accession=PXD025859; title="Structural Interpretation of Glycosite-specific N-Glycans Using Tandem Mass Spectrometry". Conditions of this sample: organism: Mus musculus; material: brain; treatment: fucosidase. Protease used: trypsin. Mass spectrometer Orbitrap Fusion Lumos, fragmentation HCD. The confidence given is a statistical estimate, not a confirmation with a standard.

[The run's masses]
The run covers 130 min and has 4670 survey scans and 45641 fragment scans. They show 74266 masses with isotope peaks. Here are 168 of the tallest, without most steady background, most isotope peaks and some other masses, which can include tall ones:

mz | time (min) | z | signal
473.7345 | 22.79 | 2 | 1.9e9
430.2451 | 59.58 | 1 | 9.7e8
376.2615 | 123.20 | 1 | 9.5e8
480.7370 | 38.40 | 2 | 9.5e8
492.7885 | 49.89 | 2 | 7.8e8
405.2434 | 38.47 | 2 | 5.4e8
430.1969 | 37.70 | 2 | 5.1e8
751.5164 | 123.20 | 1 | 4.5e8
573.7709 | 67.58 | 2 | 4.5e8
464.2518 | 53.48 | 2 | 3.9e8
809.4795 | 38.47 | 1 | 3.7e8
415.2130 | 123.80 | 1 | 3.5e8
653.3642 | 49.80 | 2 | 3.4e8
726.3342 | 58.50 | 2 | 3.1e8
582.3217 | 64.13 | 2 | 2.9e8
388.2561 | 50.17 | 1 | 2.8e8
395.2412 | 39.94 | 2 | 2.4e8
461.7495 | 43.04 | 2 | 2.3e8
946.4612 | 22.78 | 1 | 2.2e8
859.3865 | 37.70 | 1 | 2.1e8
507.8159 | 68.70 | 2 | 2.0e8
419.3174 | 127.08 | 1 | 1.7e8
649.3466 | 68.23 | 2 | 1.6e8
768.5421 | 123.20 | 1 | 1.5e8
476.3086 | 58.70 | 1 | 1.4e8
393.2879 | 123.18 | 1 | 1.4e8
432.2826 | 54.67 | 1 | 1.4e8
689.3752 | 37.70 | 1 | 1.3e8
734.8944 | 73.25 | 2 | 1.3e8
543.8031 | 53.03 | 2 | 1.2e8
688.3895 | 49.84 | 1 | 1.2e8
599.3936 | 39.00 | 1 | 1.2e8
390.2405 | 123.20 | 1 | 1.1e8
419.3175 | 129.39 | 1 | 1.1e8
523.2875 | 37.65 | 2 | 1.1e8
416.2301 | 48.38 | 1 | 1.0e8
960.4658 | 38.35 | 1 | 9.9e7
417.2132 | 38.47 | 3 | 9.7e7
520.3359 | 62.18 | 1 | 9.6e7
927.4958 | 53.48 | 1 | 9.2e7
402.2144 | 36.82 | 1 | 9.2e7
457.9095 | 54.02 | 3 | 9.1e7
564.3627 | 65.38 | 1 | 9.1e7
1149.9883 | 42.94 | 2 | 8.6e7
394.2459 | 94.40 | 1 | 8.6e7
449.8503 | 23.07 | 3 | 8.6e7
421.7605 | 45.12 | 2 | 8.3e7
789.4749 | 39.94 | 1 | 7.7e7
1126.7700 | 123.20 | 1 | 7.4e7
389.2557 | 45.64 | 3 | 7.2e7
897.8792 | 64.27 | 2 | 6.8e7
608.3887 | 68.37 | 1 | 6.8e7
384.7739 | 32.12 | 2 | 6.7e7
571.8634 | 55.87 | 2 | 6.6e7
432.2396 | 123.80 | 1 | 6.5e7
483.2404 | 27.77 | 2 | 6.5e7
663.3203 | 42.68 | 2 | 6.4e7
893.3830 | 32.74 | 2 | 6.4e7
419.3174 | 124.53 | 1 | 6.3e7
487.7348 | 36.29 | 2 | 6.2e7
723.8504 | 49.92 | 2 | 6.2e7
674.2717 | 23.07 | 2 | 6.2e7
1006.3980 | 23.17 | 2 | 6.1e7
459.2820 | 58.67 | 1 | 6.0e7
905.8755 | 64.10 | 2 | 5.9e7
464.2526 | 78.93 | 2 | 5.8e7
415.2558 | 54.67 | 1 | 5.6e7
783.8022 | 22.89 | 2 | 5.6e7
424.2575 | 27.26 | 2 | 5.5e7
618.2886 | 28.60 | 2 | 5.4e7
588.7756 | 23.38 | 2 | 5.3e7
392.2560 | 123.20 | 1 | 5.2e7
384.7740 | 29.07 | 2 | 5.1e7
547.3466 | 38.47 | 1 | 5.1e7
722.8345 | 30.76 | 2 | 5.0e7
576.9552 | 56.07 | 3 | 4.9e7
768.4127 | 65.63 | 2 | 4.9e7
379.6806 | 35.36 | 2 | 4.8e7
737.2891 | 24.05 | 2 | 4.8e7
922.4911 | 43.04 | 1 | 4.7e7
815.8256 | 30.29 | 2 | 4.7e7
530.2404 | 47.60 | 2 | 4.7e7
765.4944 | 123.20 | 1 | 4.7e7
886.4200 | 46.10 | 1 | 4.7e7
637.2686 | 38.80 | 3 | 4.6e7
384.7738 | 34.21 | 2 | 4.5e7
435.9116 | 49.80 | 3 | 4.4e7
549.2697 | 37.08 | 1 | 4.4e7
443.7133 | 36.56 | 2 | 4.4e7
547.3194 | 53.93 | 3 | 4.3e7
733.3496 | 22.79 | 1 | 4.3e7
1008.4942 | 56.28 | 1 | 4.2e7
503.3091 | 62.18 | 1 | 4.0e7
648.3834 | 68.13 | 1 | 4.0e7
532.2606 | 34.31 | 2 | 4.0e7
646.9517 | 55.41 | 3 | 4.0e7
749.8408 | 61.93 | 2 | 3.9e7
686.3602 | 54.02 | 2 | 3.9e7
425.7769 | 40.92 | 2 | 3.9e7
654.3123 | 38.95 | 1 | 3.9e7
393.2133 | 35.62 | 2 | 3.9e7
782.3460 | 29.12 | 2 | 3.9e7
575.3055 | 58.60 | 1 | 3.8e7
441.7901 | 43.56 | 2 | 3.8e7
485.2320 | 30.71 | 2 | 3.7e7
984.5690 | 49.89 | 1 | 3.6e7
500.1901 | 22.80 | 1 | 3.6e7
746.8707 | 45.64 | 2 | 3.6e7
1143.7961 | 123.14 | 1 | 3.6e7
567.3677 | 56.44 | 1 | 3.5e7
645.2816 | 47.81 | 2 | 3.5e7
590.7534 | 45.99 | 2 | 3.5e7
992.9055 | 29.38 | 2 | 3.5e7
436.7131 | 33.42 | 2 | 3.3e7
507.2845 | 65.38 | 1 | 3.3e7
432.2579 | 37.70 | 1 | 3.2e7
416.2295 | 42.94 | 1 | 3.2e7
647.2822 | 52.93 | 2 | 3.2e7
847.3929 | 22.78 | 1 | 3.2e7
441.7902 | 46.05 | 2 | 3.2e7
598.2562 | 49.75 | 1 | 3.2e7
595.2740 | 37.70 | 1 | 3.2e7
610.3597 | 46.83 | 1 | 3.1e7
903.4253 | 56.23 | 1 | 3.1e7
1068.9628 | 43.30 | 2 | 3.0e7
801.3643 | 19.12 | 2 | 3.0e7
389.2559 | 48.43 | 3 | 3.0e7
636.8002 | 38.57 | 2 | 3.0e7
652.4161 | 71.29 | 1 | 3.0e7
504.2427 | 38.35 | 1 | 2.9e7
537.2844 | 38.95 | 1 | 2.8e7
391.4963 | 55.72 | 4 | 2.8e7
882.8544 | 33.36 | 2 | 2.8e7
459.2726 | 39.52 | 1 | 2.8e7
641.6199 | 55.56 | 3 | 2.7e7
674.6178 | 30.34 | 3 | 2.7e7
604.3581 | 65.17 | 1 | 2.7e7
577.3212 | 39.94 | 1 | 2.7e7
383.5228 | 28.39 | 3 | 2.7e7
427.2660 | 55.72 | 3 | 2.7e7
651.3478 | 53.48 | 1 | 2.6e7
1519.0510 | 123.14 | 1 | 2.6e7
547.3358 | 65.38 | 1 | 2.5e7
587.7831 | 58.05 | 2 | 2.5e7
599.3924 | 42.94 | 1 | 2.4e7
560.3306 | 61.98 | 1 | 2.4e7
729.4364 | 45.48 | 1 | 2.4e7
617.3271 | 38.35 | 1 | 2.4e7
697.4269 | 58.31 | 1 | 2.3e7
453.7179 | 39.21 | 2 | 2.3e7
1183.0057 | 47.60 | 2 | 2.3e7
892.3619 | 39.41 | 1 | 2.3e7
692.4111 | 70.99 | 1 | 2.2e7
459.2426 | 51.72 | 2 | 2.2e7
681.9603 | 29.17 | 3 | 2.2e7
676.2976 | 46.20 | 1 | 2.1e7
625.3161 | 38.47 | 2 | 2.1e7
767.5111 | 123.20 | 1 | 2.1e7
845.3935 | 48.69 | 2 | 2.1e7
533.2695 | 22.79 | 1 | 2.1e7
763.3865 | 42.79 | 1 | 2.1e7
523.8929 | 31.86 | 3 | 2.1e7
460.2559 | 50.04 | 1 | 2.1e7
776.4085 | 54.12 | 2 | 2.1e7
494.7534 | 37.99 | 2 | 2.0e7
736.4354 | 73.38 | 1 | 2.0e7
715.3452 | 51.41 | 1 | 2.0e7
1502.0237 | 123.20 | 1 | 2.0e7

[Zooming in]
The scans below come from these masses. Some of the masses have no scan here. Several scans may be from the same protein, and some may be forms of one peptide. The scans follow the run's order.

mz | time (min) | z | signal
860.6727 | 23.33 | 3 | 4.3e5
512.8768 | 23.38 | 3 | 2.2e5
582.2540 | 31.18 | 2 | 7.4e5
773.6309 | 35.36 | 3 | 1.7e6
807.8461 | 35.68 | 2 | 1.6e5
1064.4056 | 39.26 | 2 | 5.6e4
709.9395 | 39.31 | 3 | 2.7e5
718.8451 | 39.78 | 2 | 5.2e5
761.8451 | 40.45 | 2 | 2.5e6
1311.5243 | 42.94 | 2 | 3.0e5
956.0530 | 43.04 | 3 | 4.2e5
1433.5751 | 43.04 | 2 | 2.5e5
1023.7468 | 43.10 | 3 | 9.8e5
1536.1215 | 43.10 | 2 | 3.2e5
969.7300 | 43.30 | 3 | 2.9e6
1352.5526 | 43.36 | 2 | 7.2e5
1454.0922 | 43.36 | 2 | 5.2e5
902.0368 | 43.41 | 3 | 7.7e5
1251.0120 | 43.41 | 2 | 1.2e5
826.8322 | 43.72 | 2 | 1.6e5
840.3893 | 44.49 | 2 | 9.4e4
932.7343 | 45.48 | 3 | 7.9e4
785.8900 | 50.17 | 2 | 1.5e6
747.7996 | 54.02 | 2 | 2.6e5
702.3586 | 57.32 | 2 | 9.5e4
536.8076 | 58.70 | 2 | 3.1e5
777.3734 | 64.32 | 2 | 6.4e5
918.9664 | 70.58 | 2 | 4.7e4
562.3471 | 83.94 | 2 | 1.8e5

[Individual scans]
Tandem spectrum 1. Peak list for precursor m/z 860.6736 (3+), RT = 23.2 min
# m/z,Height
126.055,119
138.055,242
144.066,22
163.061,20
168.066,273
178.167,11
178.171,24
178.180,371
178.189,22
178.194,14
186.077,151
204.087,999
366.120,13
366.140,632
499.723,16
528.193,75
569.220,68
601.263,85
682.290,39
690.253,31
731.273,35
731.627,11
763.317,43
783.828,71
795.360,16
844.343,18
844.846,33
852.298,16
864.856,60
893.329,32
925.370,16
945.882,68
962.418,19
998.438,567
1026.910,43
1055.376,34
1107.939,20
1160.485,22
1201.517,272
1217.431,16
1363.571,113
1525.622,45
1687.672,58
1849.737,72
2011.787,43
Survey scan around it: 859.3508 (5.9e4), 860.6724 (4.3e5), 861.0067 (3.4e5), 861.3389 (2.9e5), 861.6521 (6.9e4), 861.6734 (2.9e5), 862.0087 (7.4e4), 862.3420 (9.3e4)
Assigned peaks:
| m/z | ion |
|---|---|
| 731.273 | y5 |
| 366.140 | y5++ |
| 1849.737 | b16 |
| 925.370 | b16++ |
| 1217.431 | b20++ |
| 852.298 | b15-NH3++ |
Candidate sequences:
1. AC[Carbamidomethyl]GVC[Carbamidomethyl]EPC[Carbamidomethyl]QQKANC[Carbamidomethyl]GEC[Carbamidomethyl]TYC[Carbamidomethyl]K (confidence 60%)
Protein: Methylcytosine dioxygenase TET1 (Tet1, Q3URK3), if the peptide is right

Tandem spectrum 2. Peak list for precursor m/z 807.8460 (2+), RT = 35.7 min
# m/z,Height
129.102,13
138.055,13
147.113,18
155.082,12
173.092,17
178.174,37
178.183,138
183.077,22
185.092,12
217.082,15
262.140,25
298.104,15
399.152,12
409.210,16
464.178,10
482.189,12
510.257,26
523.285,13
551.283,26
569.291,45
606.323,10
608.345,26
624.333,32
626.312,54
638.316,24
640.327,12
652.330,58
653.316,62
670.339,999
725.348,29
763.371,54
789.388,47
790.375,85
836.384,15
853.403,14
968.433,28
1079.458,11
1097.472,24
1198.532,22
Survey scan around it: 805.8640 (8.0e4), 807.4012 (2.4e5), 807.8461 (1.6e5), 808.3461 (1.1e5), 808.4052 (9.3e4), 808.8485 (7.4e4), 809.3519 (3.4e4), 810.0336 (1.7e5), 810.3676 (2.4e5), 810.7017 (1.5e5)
Assigned peaks:
| m/z | ion |
|---|---|
| 147.113 | y1 |
| 262.140 | y2 |
| 409.210 | y3 |
| 510.257 | y4 |
| 638.316 | y6 |
| 725.348 | y7 |
| 853.403 | y8 |
| 968.433 | y9 |
| 1097.472 | y10 |
| 1198.532 | y11 |
| 129.102 | y1-H2O |
| 836.384 | y8-NH3 |
| 1079.458 | y10-H2O |
| 183.077 | b2-H2O |
| 298.104 | b3-H2O |
| 399.152 | b4-H2O |
| 173.092 | a2 |
Candidate sequences:
1. EADTTEDQSGATFDK (confidence 99%)
Protein: Sodium/potassium-transporting ATPase subunit alpha-2 (Atp1a2, Q6PIE5)

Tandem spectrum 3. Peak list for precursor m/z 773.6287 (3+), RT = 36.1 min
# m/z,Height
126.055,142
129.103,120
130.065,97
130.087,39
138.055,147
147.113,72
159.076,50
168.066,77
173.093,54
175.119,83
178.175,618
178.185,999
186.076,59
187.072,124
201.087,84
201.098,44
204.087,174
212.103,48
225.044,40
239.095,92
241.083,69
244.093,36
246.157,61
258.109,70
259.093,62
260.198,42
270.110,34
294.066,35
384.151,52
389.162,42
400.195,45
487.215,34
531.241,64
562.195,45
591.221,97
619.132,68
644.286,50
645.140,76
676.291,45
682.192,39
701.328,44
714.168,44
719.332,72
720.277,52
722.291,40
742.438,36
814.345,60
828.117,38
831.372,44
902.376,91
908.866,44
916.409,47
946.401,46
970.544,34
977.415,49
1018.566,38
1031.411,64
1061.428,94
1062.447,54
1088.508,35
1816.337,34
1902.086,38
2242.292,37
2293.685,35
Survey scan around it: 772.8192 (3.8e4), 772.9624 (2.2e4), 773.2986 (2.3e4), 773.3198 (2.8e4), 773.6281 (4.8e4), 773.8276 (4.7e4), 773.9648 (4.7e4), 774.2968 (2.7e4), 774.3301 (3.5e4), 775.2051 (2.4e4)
Assigned peaks:
| m/z | ion |
|---|---|
| 147.113 | y1 |
| 258.109 | b2 |
| 129.103 | y1-H2O |
| 130.087 | y1-NH3 |
| 241.083 | b2-NH3 |
Candidate sequences:
1. QEDSESSSEEESDSEEEMQK (confidence 60%)
Protein: Treacle ribosome biogenesis factor 1 (TCOF1, E1BHU1, Bos taurus), if the peptide is right

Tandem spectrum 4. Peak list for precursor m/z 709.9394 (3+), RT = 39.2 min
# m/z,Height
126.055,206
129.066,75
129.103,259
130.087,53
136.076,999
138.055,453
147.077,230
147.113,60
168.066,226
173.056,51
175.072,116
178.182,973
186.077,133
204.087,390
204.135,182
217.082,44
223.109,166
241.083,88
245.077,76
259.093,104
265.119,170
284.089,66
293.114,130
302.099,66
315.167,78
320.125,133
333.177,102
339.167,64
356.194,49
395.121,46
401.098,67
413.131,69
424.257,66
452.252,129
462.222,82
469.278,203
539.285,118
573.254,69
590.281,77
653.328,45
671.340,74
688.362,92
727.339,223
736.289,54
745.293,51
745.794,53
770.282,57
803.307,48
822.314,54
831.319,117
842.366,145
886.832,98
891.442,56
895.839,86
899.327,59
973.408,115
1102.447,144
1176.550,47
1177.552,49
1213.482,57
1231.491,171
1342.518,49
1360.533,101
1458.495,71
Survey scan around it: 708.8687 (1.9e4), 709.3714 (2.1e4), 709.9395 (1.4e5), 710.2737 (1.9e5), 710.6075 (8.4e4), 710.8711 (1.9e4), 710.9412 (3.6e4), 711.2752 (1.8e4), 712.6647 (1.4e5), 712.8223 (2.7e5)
Assigned peaks:
| m/z | ion |
|---|---|
| 147.113 | y1 |
| 204.135 | y2 |
| 333.177 | y3 |
| 462.222 | y4 |
| 590.281 | y5 |
| 727.339 | y6 |
| 842.366 | y7 |
| 973.408 | y8 |
| 1102.447 | y9 |
| 1231.491 | y10 |
| 1360.533 | y11 |
| 745.293 | y12++ |
| 831.319 | y14++ |
| 895.839 | y15++ |
| 175.072 | b2 |
| 129.103 | y1-H2O |
| 130.087 | y1-NH3 |
| 315.167 | y3-H2O |
| 573.254 | y5-NH3 |
| 1213.482 | y10-H2O |
| 1342.518 | y11-H2O |
| 736.289 | y12-H2O++ |
| 822.314 | y14-H2O++ |
| 886.832 | y15-H2O++ |
| 320.125 | b3-H2O |
| 147.077 | a2 |
| 173.056 | int(GD) |
| 217.082 | int(DE-CO) |
| 241.083 | int(EE-H2O) |
| 245.077 | int(DE) |
| 259.093 | int(EE) |
| 265.119 | int(YE-CO) |
| 284.089 | int(EGD-H2O) |
| 293.114 | int(YE) |
| 302.099 | int(EGD) |
| 136.076 | immonium Y |
| 745.794 | y12++ isotope |
Candidate sequences:
1. SSYEGDEEEEMDHQEEGK (confidence 99%)
Protein: Ubiquitin carboxyl-terminal hydrolase 4 (Usp4, P35123)

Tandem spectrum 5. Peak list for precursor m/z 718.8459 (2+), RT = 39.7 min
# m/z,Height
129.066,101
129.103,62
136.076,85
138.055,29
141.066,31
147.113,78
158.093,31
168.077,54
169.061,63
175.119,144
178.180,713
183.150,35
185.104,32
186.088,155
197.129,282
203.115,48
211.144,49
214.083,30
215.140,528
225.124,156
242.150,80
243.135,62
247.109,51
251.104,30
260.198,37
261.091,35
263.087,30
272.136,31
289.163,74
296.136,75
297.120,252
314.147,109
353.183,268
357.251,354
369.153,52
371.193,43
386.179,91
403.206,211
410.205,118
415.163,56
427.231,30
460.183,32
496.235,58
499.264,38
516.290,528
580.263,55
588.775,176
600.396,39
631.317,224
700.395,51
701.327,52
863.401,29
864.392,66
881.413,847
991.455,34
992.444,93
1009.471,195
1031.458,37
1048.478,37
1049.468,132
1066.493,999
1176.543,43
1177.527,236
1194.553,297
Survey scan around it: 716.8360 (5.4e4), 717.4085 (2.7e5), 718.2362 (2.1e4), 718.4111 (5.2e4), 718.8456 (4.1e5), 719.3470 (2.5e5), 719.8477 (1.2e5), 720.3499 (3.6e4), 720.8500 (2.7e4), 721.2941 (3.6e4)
Assigned peaks:
| m/z | ion |
|---|---|
| 175.119 | y1 |
| 289.163 | y2 |
| 403.206 | y3 |
| 516.290 | y4 |
| 631.317 | y5 |
| 881.413 | y7 |
| 1009.471 | y8 |
| 1066.493 | y9 |
| 1194.553 | y10 |
| 243.135 | b2 |
| 371.193 | b3 |
| 158.093 | y1-NH3 |
| 272.136 | y2-NH3 |
| 386.179 | y3-NH3 |
| 499.264 | y4-NH3 |
| 863.401 | y7-H2O |
| 864.392 | y7-NH3 |
| 991.455 | y8-H2O |
| 992.444 | y8-NH3 |
| 496.235 | y8-H2O++ |
| 1048.478 | y9-H2O |
| 1049.468 | y9-NH3 |
| 1176.543 | y10-H2O |
| 1177.527 | y10-NH3 |
| 588.775 | y10-H2O++ |
| 225.124 | b2-H2O |
| 353.183 | b3-H2O |
| 410.205 | b4-H2O |
| 701.327 | b6-H2O |
| 215.140 | a2 |
| 186.088 | int(QG) |
| 242.150 | int(IQ) |
| 251.104 | int(YS) |
| 314.147 | int(QGQ) |
| 427.231 | int(IQGQ) |
| 136.076 | immonium Y |
Candidate sequences:
1. EIQGQYSDINNR (confidence 99%)
Protein: Spectrin beta chain (Sptbn2, Q68FG2)

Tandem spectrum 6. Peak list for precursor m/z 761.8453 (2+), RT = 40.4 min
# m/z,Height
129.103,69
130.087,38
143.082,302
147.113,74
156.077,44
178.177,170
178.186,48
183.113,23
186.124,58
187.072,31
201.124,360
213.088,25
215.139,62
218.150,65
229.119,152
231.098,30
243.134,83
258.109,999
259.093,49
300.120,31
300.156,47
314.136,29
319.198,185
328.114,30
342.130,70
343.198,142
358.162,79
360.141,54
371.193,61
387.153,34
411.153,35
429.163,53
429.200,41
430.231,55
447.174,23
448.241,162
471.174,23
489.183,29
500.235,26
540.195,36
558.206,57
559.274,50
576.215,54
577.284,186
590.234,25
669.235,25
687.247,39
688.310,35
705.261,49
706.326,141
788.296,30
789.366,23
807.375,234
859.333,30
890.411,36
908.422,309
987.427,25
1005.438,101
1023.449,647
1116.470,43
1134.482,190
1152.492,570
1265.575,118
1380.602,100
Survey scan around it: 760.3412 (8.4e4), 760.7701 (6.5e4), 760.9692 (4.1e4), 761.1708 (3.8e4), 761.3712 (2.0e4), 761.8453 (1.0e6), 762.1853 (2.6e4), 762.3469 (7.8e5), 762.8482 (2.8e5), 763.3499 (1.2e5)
Assigned peaks:
| m/z | ion |
|---|---|
| 147.113 | y1 |
| 218.150 | y2 |
| 319.198 | y3 |
| 448.241 | y4 |
| 577.284 | y5 |
| 706.326 | y6 |
| 807.375 | y7 |
| 908.422 | y8 |
| 1023.449 | y9 |
| 1152.492 | y10 |
| 1265.575 | y11 |
| 1380.602 | y12 |
| 143.082 | b2 |
| 258.109 | b3 |
| 371.193 | b4 |
| 500.235 | b5 |
| 129.103 | y1-H2O |
| 130.087 | y1-NH3 |
| 201.124 | y2-NH3 |
| 430.231 | y4-H2O |
| 559.274 | y5-H2O |
| 688.310 | y6-H2O |
| 789.366 | y7-H2O |
| 890.411 | y8-H2O |
| 1005.438 | y9-H2O |
| 1134.482 | y10-H2O |
| 343.198 | a4 |
| 187.072 | int(AD) |
| 213.088 | int(TE-H2O) |
| 215.139 | int(LE-CO) |
| 229.119 | int(DL) |
| 231.098 | int(TE) |
| 243.134 | int(LE) |
| 259.093 | int(EE) |
| 300.156 | int(ADL) |
| 342.130 | int(TEE-H2O) |
| 358.162 | int(DLE) |
| 360.141 | int(TEE) |
| 429.200 | int(ADLE) |
| 447.174 | int(EDTT) |
| 489.183 | int(TEEE) |
Candidate sequences:
1. AADLEDTTEEETAK (confidence 99%)
Protein: SRSF protein kinase 2 (Srpk2, O54781)

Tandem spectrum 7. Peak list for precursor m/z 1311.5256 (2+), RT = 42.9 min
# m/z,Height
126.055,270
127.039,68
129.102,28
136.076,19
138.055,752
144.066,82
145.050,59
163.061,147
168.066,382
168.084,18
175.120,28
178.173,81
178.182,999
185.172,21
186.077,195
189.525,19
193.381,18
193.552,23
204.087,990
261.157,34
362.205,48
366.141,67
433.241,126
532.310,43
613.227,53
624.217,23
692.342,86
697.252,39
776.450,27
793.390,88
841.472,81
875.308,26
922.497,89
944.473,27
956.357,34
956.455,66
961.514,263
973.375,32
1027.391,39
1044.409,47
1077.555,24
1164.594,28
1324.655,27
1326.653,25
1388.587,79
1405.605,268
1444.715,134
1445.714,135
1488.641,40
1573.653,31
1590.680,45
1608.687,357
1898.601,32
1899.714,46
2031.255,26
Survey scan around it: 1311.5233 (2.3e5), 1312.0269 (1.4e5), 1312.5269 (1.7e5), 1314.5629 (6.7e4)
Assigned peaks:
| m/z | ion |
|---|---|
| 261.157 | y2 |
| 362.205 | y3 |
| 433.241 | y4 |
| 532.310 | y5 |
| 692.342 | y6 |
| 793.390 | y7 |
| 956.455 | y8 |
| 613.227 | b5 |
| 973.375 | b8 |
| 1044.409 | b9 |
| 129.102 | y1-H2O |
| 697.252 | b6-NH3 |
| 956.357 | b8-NH3 |
| 1027.391 | b9-NH3 |
| 138.055 | oxonium HexNAc fragment |
| 144.066 | oxonium HexNAc fragment |
| 168.066 | oxonium HexNAc-2H2O |
| 186.077 | oxonium HexNAc-H2O |
| 204.087 | oxonium HexNAc |
| 366.141 | oxonium HexHexNAc |
| 1405.605 | Y0 |
| 1608.687 | Y1 |
| 136.076 | immonium Y |
Candidate sequences:
1. DYGN[Glycan:HexNAc2Hex5]YTC[Carbamidomethyl]VATNK (confidence 90%)
Protein: Opioid-binding protein/cell adhesion molecule (OPCML, P11834, Bos taurus)

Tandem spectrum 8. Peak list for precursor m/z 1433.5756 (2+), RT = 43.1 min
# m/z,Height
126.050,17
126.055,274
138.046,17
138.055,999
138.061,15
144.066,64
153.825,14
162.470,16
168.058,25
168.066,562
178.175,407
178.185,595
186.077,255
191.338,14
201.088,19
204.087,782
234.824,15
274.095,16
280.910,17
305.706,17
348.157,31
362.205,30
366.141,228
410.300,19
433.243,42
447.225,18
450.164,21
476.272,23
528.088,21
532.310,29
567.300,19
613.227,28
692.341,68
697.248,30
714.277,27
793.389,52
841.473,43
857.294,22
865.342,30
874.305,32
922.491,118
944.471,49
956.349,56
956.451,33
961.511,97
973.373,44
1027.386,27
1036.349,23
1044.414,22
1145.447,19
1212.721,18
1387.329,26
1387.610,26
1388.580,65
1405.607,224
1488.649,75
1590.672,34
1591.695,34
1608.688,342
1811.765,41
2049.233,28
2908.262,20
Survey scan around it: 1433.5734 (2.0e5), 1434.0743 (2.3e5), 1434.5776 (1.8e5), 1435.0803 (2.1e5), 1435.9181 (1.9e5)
Assigned peaks:
| m/z | ion |
|---|---|
| 362.205 | y3 |
| 433.243 | y4 |
| 532.310 | y5 |
| 692.341 | y6 |
| 793.389 | y7 |
| 956.451 | y8 |
| 450.164 | b4 |
| 613.227 | b5 |
| 714.277 | b6 |
| 874.305 | b7 |
| 973.373 | b8 |
| 1044.414 | b9 |
| 697.248 | b6-NH3 |
| 956.349 | b8-NH3 |
| 1027.386 | b9-NH3 |
| 138.055 | oxonium HexNAc fragment |
| 144.066 | oxonium HexNAc fragment |
| 168.066 | oxonium HexNAc-2H2O |
| 186.077 | oxonium HexNAc-H2O |
| 204.087 | oxonium HexNAc |
| 366.141 | oxonium HexHexNAc |
| 1405.607 | Y0 |
| 1608.688 | Y1 |
| 1811.765 | Y2 |
Candidate sequences:
1. DYGN[Glycan:HexNAc4Hex4]YTC[Carbamidomethyl]VATNK (confidence 90%)
Protein: Opioid-binding protein/cell adhesion molecule (OPCML, P11834, Bos taurus)

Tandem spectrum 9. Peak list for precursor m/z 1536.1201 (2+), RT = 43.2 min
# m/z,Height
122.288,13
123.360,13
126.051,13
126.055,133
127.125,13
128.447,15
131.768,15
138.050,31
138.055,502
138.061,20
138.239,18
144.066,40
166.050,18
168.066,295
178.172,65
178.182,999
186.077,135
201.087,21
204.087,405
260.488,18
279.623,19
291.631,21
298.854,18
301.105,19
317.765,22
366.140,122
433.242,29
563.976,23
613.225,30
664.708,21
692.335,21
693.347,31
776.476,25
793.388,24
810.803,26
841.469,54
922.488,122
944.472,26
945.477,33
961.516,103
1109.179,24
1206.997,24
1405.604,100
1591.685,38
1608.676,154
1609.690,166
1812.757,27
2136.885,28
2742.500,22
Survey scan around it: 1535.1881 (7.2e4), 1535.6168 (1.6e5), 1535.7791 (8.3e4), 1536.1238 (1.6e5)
Assigned peaks:
| m/z | ion |
|---|---|
| 433.242 | y4 |
| 692.335 | y6 |
| 793.388 | y7 |
| 613.225 | b5 |
| 138.055 | oxonium HexNAc fragment |
| 144.066 | oxonium HexNAc fragment |
| 168.066 | oxonium HexNAc-2H2O |
| 186.077 | oxonium HexNAc-H2O |
| 204.087 | oxonium HexNAc |
| 366.140 | oxonium HexHexNAc |
| 1405.604 | Y0 |
| 1608.676 | Y1 |
| 1609.690 | Y1 isotope |
Candidate sequences:
1. DYGN[Glycan:HexNAc5Hex4]YTC[Carbamidomethyl]VATNK as its M+2 isotope (confidence 90%)
Protein: Opioid-binding protein/cell adhesion molecule (OPCML, P11834, Bos taurus)

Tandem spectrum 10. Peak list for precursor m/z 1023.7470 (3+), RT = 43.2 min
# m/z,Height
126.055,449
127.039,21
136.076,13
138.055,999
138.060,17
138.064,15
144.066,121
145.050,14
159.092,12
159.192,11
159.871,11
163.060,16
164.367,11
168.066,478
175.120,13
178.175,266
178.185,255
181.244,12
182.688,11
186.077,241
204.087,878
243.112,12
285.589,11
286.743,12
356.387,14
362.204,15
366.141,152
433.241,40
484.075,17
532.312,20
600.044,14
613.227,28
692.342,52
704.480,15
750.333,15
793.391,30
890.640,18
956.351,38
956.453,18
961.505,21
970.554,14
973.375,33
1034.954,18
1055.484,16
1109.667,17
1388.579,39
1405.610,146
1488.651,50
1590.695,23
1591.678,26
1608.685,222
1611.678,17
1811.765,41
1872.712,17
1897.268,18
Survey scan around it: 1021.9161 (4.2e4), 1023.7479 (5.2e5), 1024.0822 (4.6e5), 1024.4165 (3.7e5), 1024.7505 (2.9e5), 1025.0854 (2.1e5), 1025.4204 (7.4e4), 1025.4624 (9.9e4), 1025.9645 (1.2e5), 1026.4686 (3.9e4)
Assigned peaks:
| m/z | ion |
|---|---|
| 362.204 | y3 |
| 433.241 | y4 |
| 532.312 | y5 |
| 692.342 | y6 |
| 793.391 | y7 |
| 956.453 | y8 |
| 613.227 | b5 |
| 973.375 | b8 |
| 956.351 | b8-NH3 |
| 138.055 | oxonium HexNAc fragment |
| 144.066 | oxonium HexNAc fragment |
| 168.066 | oxonium HexNAc-2H2O |
| 186.077 | oxonium HexNAc-H2O |
| 204.087 | oxonium HexNAc |
| 366.141 | oxonium HexHexNAc |
| 1405.610 | Y0 |
| 1608.685 | Y1 |
| 1811.765 | Y2 |
| 136.076 | immonium Y |
Candidate sequences:
1. DYGN[Glycan:HexNAc5Hex4]YTC[Carbamidomethyl]VATNK (confidence 90%)
Protein: Opioid-binding protein/cell adhesion molecule (OPCML, P11834, Bos taurus)

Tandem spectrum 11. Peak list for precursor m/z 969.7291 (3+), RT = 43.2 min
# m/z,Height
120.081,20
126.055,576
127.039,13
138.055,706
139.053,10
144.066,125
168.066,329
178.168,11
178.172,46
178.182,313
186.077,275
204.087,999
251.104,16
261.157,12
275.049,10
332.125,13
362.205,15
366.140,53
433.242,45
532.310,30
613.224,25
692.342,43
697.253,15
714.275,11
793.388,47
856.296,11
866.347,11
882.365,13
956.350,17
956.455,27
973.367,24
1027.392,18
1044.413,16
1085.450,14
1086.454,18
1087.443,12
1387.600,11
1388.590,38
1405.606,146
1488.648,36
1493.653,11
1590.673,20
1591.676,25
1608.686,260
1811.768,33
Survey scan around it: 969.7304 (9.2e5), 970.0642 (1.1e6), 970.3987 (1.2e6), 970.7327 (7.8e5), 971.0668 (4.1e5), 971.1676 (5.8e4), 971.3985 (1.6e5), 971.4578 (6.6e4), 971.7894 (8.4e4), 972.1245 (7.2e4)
Assigned peaks:
| m/z | ion |
|---|---|
| 261.157 | y2 |
| 362.205 | y3 |
| 433.242 | y4 |
| 532.310 | y5 |
| 692.342 | y6 |
| 793.388 | y7 |
| 956.455 | y8 |
| 613.224 | b5 |
| 714.275 | b6 |
| 973.367 | b8 |
| 1044.413 | b9 |
| 697.253 | b6-NH3 |
| 856.296 | b7-H2O |
| 956.350 | b8-NH3 |
| 1027.392 | b9-NH3 |
| 251.104 | a2 |
| 138.055 | oxonium HexNAc fragment |
| 144.066 | oxonium HexNAc fragment |
| 168.066 | oxonium HexNAc-2H2O |
| 186.077 | oxonium HexNAc-H2O |
| 204.087 | oxonium HexNAc |
| 366.140 | oxonium HexHexNAc |
| 1405.606 | Y0 |
| 1608.686 | Y1 |
| 1811.768 | Y2 |
Candidate sequences:
1. DYGN[Glycan:HexNAc5Hex3]YTC[Carbamidomethyl]VATNK (confidence 90%)
Protein: Opioid-binding protein/cell adhesion molecule (OPCML, P11834, Bos taurus)

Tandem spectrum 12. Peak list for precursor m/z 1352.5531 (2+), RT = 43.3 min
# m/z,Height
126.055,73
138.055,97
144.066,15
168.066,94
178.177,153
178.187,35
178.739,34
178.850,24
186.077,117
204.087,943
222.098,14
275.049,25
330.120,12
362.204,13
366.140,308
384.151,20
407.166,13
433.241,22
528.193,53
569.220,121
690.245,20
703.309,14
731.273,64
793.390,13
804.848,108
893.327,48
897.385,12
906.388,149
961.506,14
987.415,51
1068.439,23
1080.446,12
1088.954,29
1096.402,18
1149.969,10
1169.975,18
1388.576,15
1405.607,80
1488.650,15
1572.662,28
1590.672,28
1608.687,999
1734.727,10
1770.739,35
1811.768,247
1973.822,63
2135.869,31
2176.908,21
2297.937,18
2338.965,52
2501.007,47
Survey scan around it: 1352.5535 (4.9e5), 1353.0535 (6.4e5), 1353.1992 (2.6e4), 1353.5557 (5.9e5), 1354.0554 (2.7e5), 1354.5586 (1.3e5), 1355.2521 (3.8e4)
Assigned peaks:
| m/z | ion |
|---|---|
| 362.204 | y3 |
| 433.241 | y4 |
| 793.390 | y7 |
| 138.055 | oxonium HexNAc fragment |
| 144.066 | oxonium HexNAc fragment |
| 168.066 | oxonium HexNAc-2H2O |
| 186.077 | oxonium HexNAc-H2O |
| 204.087 | oxonium HexNAc |
| 366.140 | oxonium HexHexNAc |
| 528.193 | oxonium Hex2HexNAc |
| 703.309 | Y0++ |
| 804.848 | Y1++ |
| 906.388 | Y2++ |
| 987.415 | Y3++ |
| 1068.439 | Y4++ |
| 1405.607 | Y0 |
| 1608.687 | Y1 |
| 1811.768 | Y2 |
| 1973.822 | Y3 |
| 2135.869 | Y4 |
| 2297.937 | Y5 |
Candidate sequences:
1. DYGN[Glycan:HexNAc4Hex3]YTC[Carbamidomethyl]VATNK (confidence 90%)
Protein: Opioid-binding protein/cell adhesion molecule (OPCML, P11834, Bos taurus)

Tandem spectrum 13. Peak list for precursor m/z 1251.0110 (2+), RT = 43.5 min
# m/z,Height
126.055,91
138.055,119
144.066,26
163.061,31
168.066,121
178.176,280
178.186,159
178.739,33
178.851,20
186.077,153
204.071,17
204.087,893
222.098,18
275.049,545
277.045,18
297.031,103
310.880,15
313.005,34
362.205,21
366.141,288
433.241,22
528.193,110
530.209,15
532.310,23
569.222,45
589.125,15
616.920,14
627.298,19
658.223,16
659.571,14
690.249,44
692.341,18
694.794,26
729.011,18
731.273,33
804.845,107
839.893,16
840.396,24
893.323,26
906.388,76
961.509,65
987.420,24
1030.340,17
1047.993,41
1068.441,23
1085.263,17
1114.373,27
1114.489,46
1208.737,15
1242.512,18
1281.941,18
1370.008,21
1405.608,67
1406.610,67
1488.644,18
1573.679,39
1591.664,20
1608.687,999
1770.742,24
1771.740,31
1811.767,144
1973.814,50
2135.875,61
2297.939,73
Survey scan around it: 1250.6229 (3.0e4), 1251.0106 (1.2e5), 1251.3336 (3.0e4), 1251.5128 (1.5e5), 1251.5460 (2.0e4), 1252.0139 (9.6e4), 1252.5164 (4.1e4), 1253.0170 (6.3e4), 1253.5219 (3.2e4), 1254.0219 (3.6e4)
Assigned peaks:
| m/z | ion |
|---|---|
| 362.205 | y3 |
| 433.241 | y4 |
| 532.310 | y5 |
| 692.341 | y6 |
| 138.055 | oxonium HexNAc fragment |
| 144.066 | oxonium HexNAc fragment |
| 168.066 | oxonium HexNAc-2H2O |
| 186.077 | oxonium HexNAc-H2O |
| 204.087 | oxonium HexNAc |
| 366.141 | oxonium HexHexNAc |
| 528.193 | oxonium Hex2HexNAc |
| 804.845 | Y1++ |
| 906.388 | Y2++ |
| 987.420 | Y3++ |
| 1068.441 | Y4++ |
| 1405.608 | Y0 |
| 1608.687 | Y1 |
| 1811.767 | Y2 |
| 1973.814 | Y3 |
| 2135.875 | Y4 |
| 2297.939 | Y5 |
| 1406.610 | Y0 isotope |
Candidate sequences:
1. DYGN[Glycan:HexNAc3Hex3]YTC[Carbamidomethyl]VATNK (confidence 90%)
Protein: Opioid-binding protein/cell adhesion molecule (OPCML, P11834, Bos taurus)

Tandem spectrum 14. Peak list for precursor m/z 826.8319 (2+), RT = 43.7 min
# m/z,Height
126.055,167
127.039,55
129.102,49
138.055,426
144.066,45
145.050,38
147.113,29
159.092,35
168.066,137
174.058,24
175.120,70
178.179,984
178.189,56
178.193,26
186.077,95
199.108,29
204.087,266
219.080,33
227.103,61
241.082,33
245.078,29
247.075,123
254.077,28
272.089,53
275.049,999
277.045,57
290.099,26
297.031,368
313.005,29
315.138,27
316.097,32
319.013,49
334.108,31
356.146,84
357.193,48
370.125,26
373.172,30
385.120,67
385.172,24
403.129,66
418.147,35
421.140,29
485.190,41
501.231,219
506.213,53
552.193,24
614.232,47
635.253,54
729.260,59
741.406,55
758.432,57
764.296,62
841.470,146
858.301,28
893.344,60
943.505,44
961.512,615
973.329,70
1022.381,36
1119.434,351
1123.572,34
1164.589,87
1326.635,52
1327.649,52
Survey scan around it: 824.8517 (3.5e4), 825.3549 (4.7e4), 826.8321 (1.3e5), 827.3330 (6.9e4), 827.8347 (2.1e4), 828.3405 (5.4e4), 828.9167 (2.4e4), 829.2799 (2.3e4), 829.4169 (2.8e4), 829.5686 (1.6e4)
Assigned peaks:
| m/z | ion |
|---|---|
| 147.113 | y1 |
| 506.213 | y4 |
| 635.253 | y5 |
| 764.296 | y6 |
| 893.344 | y7 |
| 1022.381 | y8 |
| 1119.434 | y9 |
| 247.075 | b2 |
| 334.108 | b3 |
| 421.140 | b4 |
| 129.102 | y1-H2O |
| 373.172 | y3-H2O |
| 316.097 | b3-H2O |
| 403.129 | b4-H2O |
| 219.080 | a2 |
Candidate sequences:
1. MDSSLPEEEEDEDK (confidence 90%)
Protein: Membrane-associated guanylate kinase, WW and PDZ domain-containing protein 3 (Magi3, Q9EQJ9)

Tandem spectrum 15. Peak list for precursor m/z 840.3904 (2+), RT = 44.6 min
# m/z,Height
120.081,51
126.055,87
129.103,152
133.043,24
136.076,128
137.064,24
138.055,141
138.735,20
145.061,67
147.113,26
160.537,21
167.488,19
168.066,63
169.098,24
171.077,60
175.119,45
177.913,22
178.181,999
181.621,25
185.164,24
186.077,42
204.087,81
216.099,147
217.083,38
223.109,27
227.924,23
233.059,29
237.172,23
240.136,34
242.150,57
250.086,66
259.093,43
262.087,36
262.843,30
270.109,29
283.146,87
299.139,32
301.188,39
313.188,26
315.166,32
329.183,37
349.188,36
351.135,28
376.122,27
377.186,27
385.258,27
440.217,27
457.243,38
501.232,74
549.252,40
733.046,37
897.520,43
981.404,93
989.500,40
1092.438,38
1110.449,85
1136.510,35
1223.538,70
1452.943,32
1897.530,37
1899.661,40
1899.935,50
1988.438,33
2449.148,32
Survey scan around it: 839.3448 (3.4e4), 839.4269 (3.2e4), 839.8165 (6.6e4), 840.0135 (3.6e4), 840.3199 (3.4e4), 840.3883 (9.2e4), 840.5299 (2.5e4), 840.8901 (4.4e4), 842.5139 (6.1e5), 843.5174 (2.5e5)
Assigned peaks:
| m/z | ion |
|---|---|
| 147.113 | y1 |
| 549.252 | y5 |
| 981.404 | y9 |
| 1110.449 | y10 |
| 1223.538 | y11 |
| 145.061 | b2 |
| 216.099 | b3 |
| 329.183 | b4 |
| 457.243 | b5 |
| 129.103 | y1-H2O |
| 315.166 | y3-H2O |
| 1092.438 | y10-H2O |
| 440.217 | b5-NH3 |
| 301.188 | a4 |
Candidate sequences:
1. SGALQIESSEETDQ[Deamidated]GK (confidence 95%)
Protein: Receptor-type tyrosine-protein phosphatase S (Ptprs, B0V2N1)

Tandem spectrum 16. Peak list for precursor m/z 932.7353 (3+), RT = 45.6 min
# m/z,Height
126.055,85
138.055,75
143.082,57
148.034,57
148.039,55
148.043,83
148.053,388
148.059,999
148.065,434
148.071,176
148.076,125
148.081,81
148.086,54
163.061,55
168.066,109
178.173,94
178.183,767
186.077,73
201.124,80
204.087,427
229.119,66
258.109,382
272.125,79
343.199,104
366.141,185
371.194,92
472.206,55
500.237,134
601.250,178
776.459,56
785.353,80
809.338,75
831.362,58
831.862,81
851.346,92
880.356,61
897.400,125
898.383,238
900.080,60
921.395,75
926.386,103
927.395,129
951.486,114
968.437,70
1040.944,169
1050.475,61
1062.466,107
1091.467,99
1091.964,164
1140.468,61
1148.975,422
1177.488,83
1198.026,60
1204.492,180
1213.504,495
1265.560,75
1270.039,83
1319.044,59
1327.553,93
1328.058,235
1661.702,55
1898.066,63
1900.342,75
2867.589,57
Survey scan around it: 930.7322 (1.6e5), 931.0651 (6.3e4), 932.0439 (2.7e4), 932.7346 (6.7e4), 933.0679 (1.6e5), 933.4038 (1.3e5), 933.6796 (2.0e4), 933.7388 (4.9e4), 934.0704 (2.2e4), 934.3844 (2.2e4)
Compared with scan 6, the neutral mass is about 1273.51 Da heavier. Recurring here: scan 6's b2, b3, b4 and b5.
Assigned peaks:
| m/z | ion |
|---|---|
| 1062.466 | y9 |
| 1177.488 | y10 |
| 1040.944 | y18++ |
| 1091.467 | y19++ |
| 1148.975 | y20++ |
| 1213.504 | y21++ |
| 1270.039 | y22++ |
| 1327.553 | y23++ |
| 143.082 | b2 |
| 258.109 | b3 |
| 371.194 | b4 |
| 500.237 | b5 |
| 1204.492 | b11 |
| 1140.468 | y20-NH3++ |
| 1319.044 | y23-NH3++ |
| 343.199 | a4 |
| 472.206 | int(VEDQ) |
| 1091.964 | y19++ isotope |
| 1328.058 | y23++ isotope |
Candidate sequences:
1. AADLEDTTEEETAKDN[Deamidated]GEVEDQEEK (confidence 90%)
Protein: SRSF protein kinase 2 (Srpk2, O54781)

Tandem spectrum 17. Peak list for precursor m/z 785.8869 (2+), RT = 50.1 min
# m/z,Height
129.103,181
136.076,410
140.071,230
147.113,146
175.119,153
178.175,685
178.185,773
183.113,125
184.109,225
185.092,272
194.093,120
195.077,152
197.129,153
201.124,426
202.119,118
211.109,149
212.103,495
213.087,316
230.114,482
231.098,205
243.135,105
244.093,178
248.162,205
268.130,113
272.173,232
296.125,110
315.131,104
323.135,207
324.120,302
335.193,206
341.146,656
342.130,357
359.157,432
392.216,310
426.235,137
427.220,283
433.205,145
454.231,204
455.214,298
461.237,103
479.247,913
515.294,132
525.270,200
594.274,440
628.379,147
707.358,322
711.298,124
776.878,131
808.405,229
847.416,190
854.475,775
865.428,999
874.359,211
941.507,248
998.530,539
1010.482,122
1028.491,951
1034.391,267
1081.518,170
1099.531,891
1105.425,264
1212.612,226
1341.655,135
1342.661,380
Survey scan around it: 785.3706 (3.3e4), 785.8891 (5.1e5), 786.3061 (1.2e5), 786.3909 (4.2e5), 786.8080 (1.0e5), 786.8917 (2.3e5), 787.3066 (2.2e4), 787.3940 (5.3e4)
Assigned peaks:
| m/z | ion |
|---|---|
| 147.113 | y1 |
| 248.162 | y2 |
| 335.193 | y3 |
| 392.216 | y4 |
| 479.247 | y5 |
| 594.274 | y6 |
| 707.358 | y7 |
| 808.405 | y8 |
| 865.428 | y9 |
| 1028.491 | y10 |
| 1099.531 | y11 |
| 1212.612 | y12 |
| 1341.655 | y13 |
| 230.114 | b2 |
| 359.157 | b3 |
| 129.103 | y1-H2O |
| 461.237 | y5-H2O |
| 847.416 | y9-H2O |
| 1010.482 | y10-H2O |
| 1081.518 | y11-H2O |
| 212.103 | b2-H2O |
| 213.087 | b2-NH3 |
| 341.146 | b3-H2O |
| 342.130 | b3-NH3 |
| 454.231 | b4-H2O |
| 455.214 | b4-NH3 |
| 525.270 | b5-H2O |
| 202.119 | a2 |
| 776.878 | parent-H2O++ |
| 231.098 | int(TE) |
| 243.135 | int(EI) |
| 136.076 | immonium Y |
Candidate sequences:
1. QTEIAYGTLDSGSTK (confidence 99%)
Protein: Glutamate receptor 2 (Gria2, P23819) (or a close relative)
Probably co-isolated: ESSYAC[Carbamidomethyl]YYDEER (2+, m/z 786.31): y1 175.119, y3 433.205, y5 711.298, y6 874.359, y7 1034.391, y8 1105.425

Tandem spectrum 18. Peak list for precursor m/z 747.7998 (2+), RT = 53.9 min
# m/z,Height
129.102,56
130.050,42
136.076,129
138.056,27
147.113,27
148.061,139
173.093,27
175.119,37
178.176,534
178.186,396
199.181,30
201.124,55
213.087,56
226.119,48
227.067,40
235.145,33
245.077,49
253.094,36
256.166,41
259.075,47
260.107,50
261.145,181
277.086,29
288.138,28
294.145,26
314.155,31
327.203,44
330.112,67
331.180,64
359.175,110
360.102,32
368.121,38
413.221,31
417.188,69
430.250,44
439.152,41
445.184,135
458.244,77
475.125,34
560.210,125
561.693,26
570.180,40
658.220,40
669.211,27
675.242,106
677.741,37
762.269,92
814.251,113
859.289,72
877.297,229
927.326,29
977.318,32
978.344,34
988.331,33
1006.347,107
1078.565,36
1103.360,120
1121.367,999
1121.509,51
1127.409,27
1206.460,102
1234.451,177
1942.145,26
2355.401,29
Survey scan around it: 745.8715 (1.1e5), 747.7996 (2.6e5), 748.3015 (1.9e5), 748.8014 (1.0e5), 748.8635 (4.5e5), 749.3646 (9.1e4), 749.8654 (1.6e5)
Assigned peaks:
| m/z | ion |
|---|---|
| 148.061 | y1 |
| 261.145 | y2 |
| 445.184 | b4 |
| 560.210 | b5 |
| 675.242 | b6 |
| 762.269 | b7 |
| 877.297 | b8 |
| 439.152 | b8++ |
| 1006.347 | b9 |
| 1121.367 | b10 |
| 1234.451 | b11 |
| 130.050 | y1-H2O |
| 859.289 | b8-H2O |
| 988.331 | b9-H2O |
| 1103.360 | b10-H2O |
| 417.188 | a4 |
| 978.344 | a9 |
| 1206.460 | a11 |
| 227.067 | int(DE-H2O) |
| 245.077 | int(DE) |
| 253.094 | int(HD) |
| 360.102 | int(DED) |
| 368.121 | int(HDD) |
| 136.076 | immonium Y |
Candidate sequences:
1. SGYHDDSDEDLLE (confidence 99%)
Protein: Sortilin (Sort1, Q6PHU5)

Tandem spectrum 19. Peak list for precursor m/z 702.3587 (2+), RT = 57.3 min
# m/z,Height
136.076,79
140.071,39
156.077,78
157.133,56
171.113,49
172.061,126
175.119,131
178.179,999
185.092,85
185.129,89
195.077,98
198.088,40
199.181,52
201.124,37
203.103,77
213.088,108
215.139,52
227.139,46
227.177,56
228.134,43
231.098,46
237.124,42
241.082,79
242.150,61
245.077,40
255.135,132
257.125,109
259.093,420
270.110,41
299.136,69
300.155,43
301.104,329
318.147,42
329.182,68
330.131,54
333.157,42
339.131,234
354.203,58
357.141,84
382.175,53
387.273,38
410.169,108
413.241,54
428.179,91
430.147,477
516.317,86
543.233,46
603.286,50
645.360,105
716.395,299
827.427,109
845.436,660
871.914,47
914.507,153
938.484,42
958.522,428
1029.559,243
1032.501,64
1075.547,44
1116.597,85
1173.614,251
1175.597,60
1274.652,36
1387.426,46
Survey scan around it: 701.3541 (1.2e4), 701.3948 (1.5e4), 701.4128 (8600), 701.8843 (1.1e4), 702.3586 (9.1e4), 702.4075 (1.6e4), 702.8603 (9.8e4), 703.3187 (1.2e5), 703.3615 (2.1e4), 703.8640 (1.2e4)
Assigned peaks:
| m/z | ion |
|---|---|
| 175.119 | y1 |
| 387.273 | y3 |
| 516.317 | y4 |
| 645.360 | y5 |
| 716.395 | y6 |
| 845.436 | y7 |
| 958.522 | y8 |
| 1029.559 | y9 |
| 1116.597 | y10 |
| 1173.614 | y11 |
| 1274.652 | y12 |
| 231.098 | b2 |
| 827.427 | y7-H2O |
| 213.088 | b2-H2O |
| 270.110 | b3-H2O |
| 357.141 | b4-H2O |
| 428.179 | b5-H2O |
| 203.103 | a2 |
| 329.182 | int(GSAI) |
| 330.131 | int(EAE) |
Candidate sequences:
1. ETGSAIEAEELVR (confidence 99%)
Protein: Chondroitin sulfate proteoglycan 5 (Cspg5, Q71M36)

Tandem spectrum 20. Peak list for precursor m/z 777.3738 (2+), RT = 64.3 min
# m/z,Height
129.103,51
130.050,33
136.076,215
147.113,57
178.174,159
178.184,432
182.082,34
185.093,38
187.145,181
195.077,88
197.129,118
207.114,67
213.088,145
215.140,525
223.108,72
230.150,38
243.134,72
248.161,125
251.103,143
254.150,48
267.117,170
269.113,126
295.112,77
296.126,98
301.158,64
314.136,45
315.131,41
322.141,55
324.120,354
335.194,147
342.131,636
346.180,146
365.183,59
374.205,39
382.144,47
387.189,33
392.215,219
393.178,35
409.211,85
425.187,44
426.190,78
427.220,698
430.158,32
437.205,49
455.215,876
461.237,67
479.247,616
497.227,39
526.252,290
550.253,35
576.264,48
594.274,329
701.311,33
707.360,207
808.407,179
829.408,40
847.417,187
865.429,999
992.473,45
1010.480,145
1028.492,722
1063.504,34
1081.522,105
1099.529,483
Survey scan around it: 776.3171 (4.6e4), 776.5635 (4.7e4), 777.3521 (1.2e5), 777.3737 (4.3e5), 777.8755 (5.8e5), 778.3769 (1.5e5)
Relative to scan 17, this peptide measures about 17.03 Da lighter. Recurring here: scan 17's y4, y5, y6, y7, y8, y9, y10 and y11. Moved by the same mass: scan 17's b2 to 213.088, b3 to 342.131.
Assigned peaks:
| m/z | ion |
|---|---|
| 147.113 | y1 |
| 248.161 | y2 |
| 335.194 | y3 |
| 392.215 | y4 |
| 479.247 | y5 |
| 594.274 | y6 |
| 707.360 | y7 |
| 808.407 | y8 |
| 865.429 | y9 |
| 1028.492 | y10 |
| 1099.529 | y11 |
| 213.088 | b2 |
| 342.131 | b3 |
| 455.215 | b4 |
| 526.252 | b5 |
| 129.103 | y1-H2O |
| 230.150 | y2-H2O |
| 374.205 | y4-H2O |
| 461.237 | y5-H2O |
| 576.264 | y6-H2O |
| 847.417 | y9-H2O |
| 1010.480 | y10-H2O |
| 1081.522 | y11-H2O |
| 195.077 | b2-H2O |
| 324.120 | b3-H2O |
| 437.205 | b4-H2O |
| 185.093 | a2 |
| 314.136 | a3 |
| 427.220 | a4 |
| 187.145 | int(TL-CO) |
| 197.129 | int(TL-H2O) |
| 215.140 | int(TL) |
| 243.134 | int(EI) |
| 322.141 | int(YGT) |
| 387.189 | int(GTLD) |
| 393.178 | int(AYGT) |
| 136.076 | immonium Y |
Candidate sequences:
1. [Gln->pyro-Glu]-QTEIAYGTLDSGSTK (confidence 99%)
Protein: Glutamate receptor 2 (Gria2, P23819) (or a close relative)

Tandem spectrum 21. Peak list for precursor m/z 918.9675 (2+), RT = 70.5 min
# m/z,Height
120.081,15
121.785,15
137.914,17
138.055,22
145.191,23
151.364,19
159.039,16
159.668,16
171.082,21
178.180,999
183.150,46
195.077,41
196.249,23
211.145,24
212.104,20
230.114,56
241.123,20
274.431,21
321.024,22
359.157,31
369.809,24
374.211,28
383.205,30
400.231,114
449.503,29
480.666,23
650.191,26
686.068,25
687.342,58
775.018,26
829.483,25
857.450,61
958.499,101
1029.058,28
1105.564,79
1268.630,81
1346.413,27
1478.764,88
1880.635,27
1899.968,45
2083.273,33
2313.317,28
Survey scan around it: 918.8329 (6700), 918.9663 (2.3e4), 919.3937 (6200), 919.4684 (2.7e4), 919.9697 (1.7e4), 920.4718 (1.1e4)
Assigned peaks:
| m/z | ion |
|---|---|
| 400.231 | y4 |
| 687.342 | y7 |
| 857.450 | y9 |
| 958.499 | y10 |
| 1105.564 | y11 |
| 1268.630 | y12 |
| 1478.764 | y14 |
| 230.114 | b2 |
| 359.157 | b3 |
| 383.205 | y4-NH3 |
| 212.104 | b2-H2O |
| 374.211 | int(PIY) |
| 120.081 | immonium F |
Candidate sequences:
1. TQEPIYFTGLASEPGAR (confidence 99%)
Protein: Sortilin (Sort1, Q6PHU5)

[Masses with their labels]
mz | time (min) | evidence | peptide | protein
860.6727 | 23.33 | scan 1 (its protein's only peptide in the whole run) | AC[Carbamidomethyl]GVC[Carbamidomethyl]EPC[Carbamidomethyl]QQKANC[Carbamidomethyl]GEC[Carbamidomethyl]TYC[Carbamidomethyl]K (uncertain) | Tet1, if the peptide is right (rests on one peptide)
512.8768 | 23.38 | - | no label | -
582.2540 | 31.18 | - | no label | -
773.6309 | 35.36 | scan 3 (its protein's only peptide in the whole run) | QEDSESSSEEESDSEEEMQK (uncertain) | TCOF1, if the peptide is right (rests on one peptide)
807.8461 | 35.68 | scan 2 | EADTTEDQSGATFDK | Atp1a2
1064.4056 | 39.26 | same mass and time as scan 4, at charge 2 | SSYEGDEEEEMDHQEEGK | Usp4
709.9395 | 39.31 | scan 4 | SSYEGDEEEEMDHQEEGK | Usp4
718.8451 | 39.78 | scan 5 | EIQGQYSDINNR | Sptbn2
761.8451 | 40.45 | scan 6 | AADLEDTTEEETAK | Srpk2
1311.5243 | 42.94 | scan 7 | DYGN[Glycan:HexNAc2Hex5]YTC[Carbamidomethyl]VATNK | OPCML
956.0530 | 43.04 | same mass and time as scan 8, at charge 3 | DYGN[Glycan:HexNAc4Hex4]YTC[Carbamidomethyl]VATNK | OPCML
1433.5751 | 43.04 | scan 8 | DYGN[Glycan:HexNAc4Hex4]YTC[Carbamidomethyl]VATNK | OPCML
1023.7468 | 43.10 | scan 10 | DYGN[Glycan:HexNAc5Hex4]YTC[Carbamidomethyl]VATNK | OPCML
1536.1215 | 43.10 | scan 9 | DYGN[Glycan:HexNAc5Hex4]YTC[Carbamidomethyl]VATNK as its M+2 isotope | OPCML
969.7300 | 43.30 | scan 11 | DYGN[Glycan:HexNAc5Hex3]YTC[Carbamidomethyl]VATNK | OPCML
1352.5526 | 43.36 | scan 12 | DYGN[Glycan:HexNAc4Hex3]YTC[Carbamidomethyl]VATNK | OPCML
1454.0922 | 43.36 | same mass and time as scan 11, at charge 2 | DYGN[Glycan:HexNAc5Hex3]YTC[Carbamidomethyl]VATNK | OPCML
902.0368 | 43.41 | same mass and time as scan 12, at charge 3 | DYGN[Glycan:HexNAc4Hex3]YTC[Carbamidomethyl]VATNK | OPCML
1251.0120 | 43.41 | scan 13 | DYGN[Glycan:HexNAc3Hex3]YTC[Carbamidomethyl]VATNK | OPCML
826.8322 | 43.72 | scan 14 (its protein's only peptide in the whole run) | MDSSLPEEEEDEDK | Magi3 (rests on one peptide)
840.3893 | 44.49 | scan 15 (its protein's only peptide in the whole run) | SGALQIESSEETDQ[Deamidated]GK | Ptprs (rests on one peptide)
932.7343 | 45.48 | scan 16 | AADLEDTTEEETAKDN[Deamidated]GEVEDQEEK | Srpk2
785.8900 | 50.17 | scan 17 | QTEIAYGTLDSGSTK | Gria2 (or a close relative)
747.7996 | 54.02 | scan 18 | SGYHDDSDEDLLE | Sort1
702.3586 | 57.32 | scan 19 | ETGSAIEAEELVR | Cspg5
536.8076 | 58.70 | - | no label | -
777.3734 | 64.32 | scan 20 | [Gln->pyro-Glu]-QTEIAYGTLDSGSTK | Gria2 (or a close relative)
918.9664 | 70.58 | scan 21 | TQEPIYFTGLASEPGAR | Sort1
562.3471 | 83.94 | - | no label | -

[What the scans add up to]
- Scans 6 and 16: 2 peptides of SRSF protein kinase 2 (Srpk2, O54781). These scans cover residues 325-349 of its 681 residues.
- Scans 18 and 21: 2 peptides of Sortilin (Sort1, Q6PHU5). These scans cover residues 561-577 and 813-825 of its 825 residues.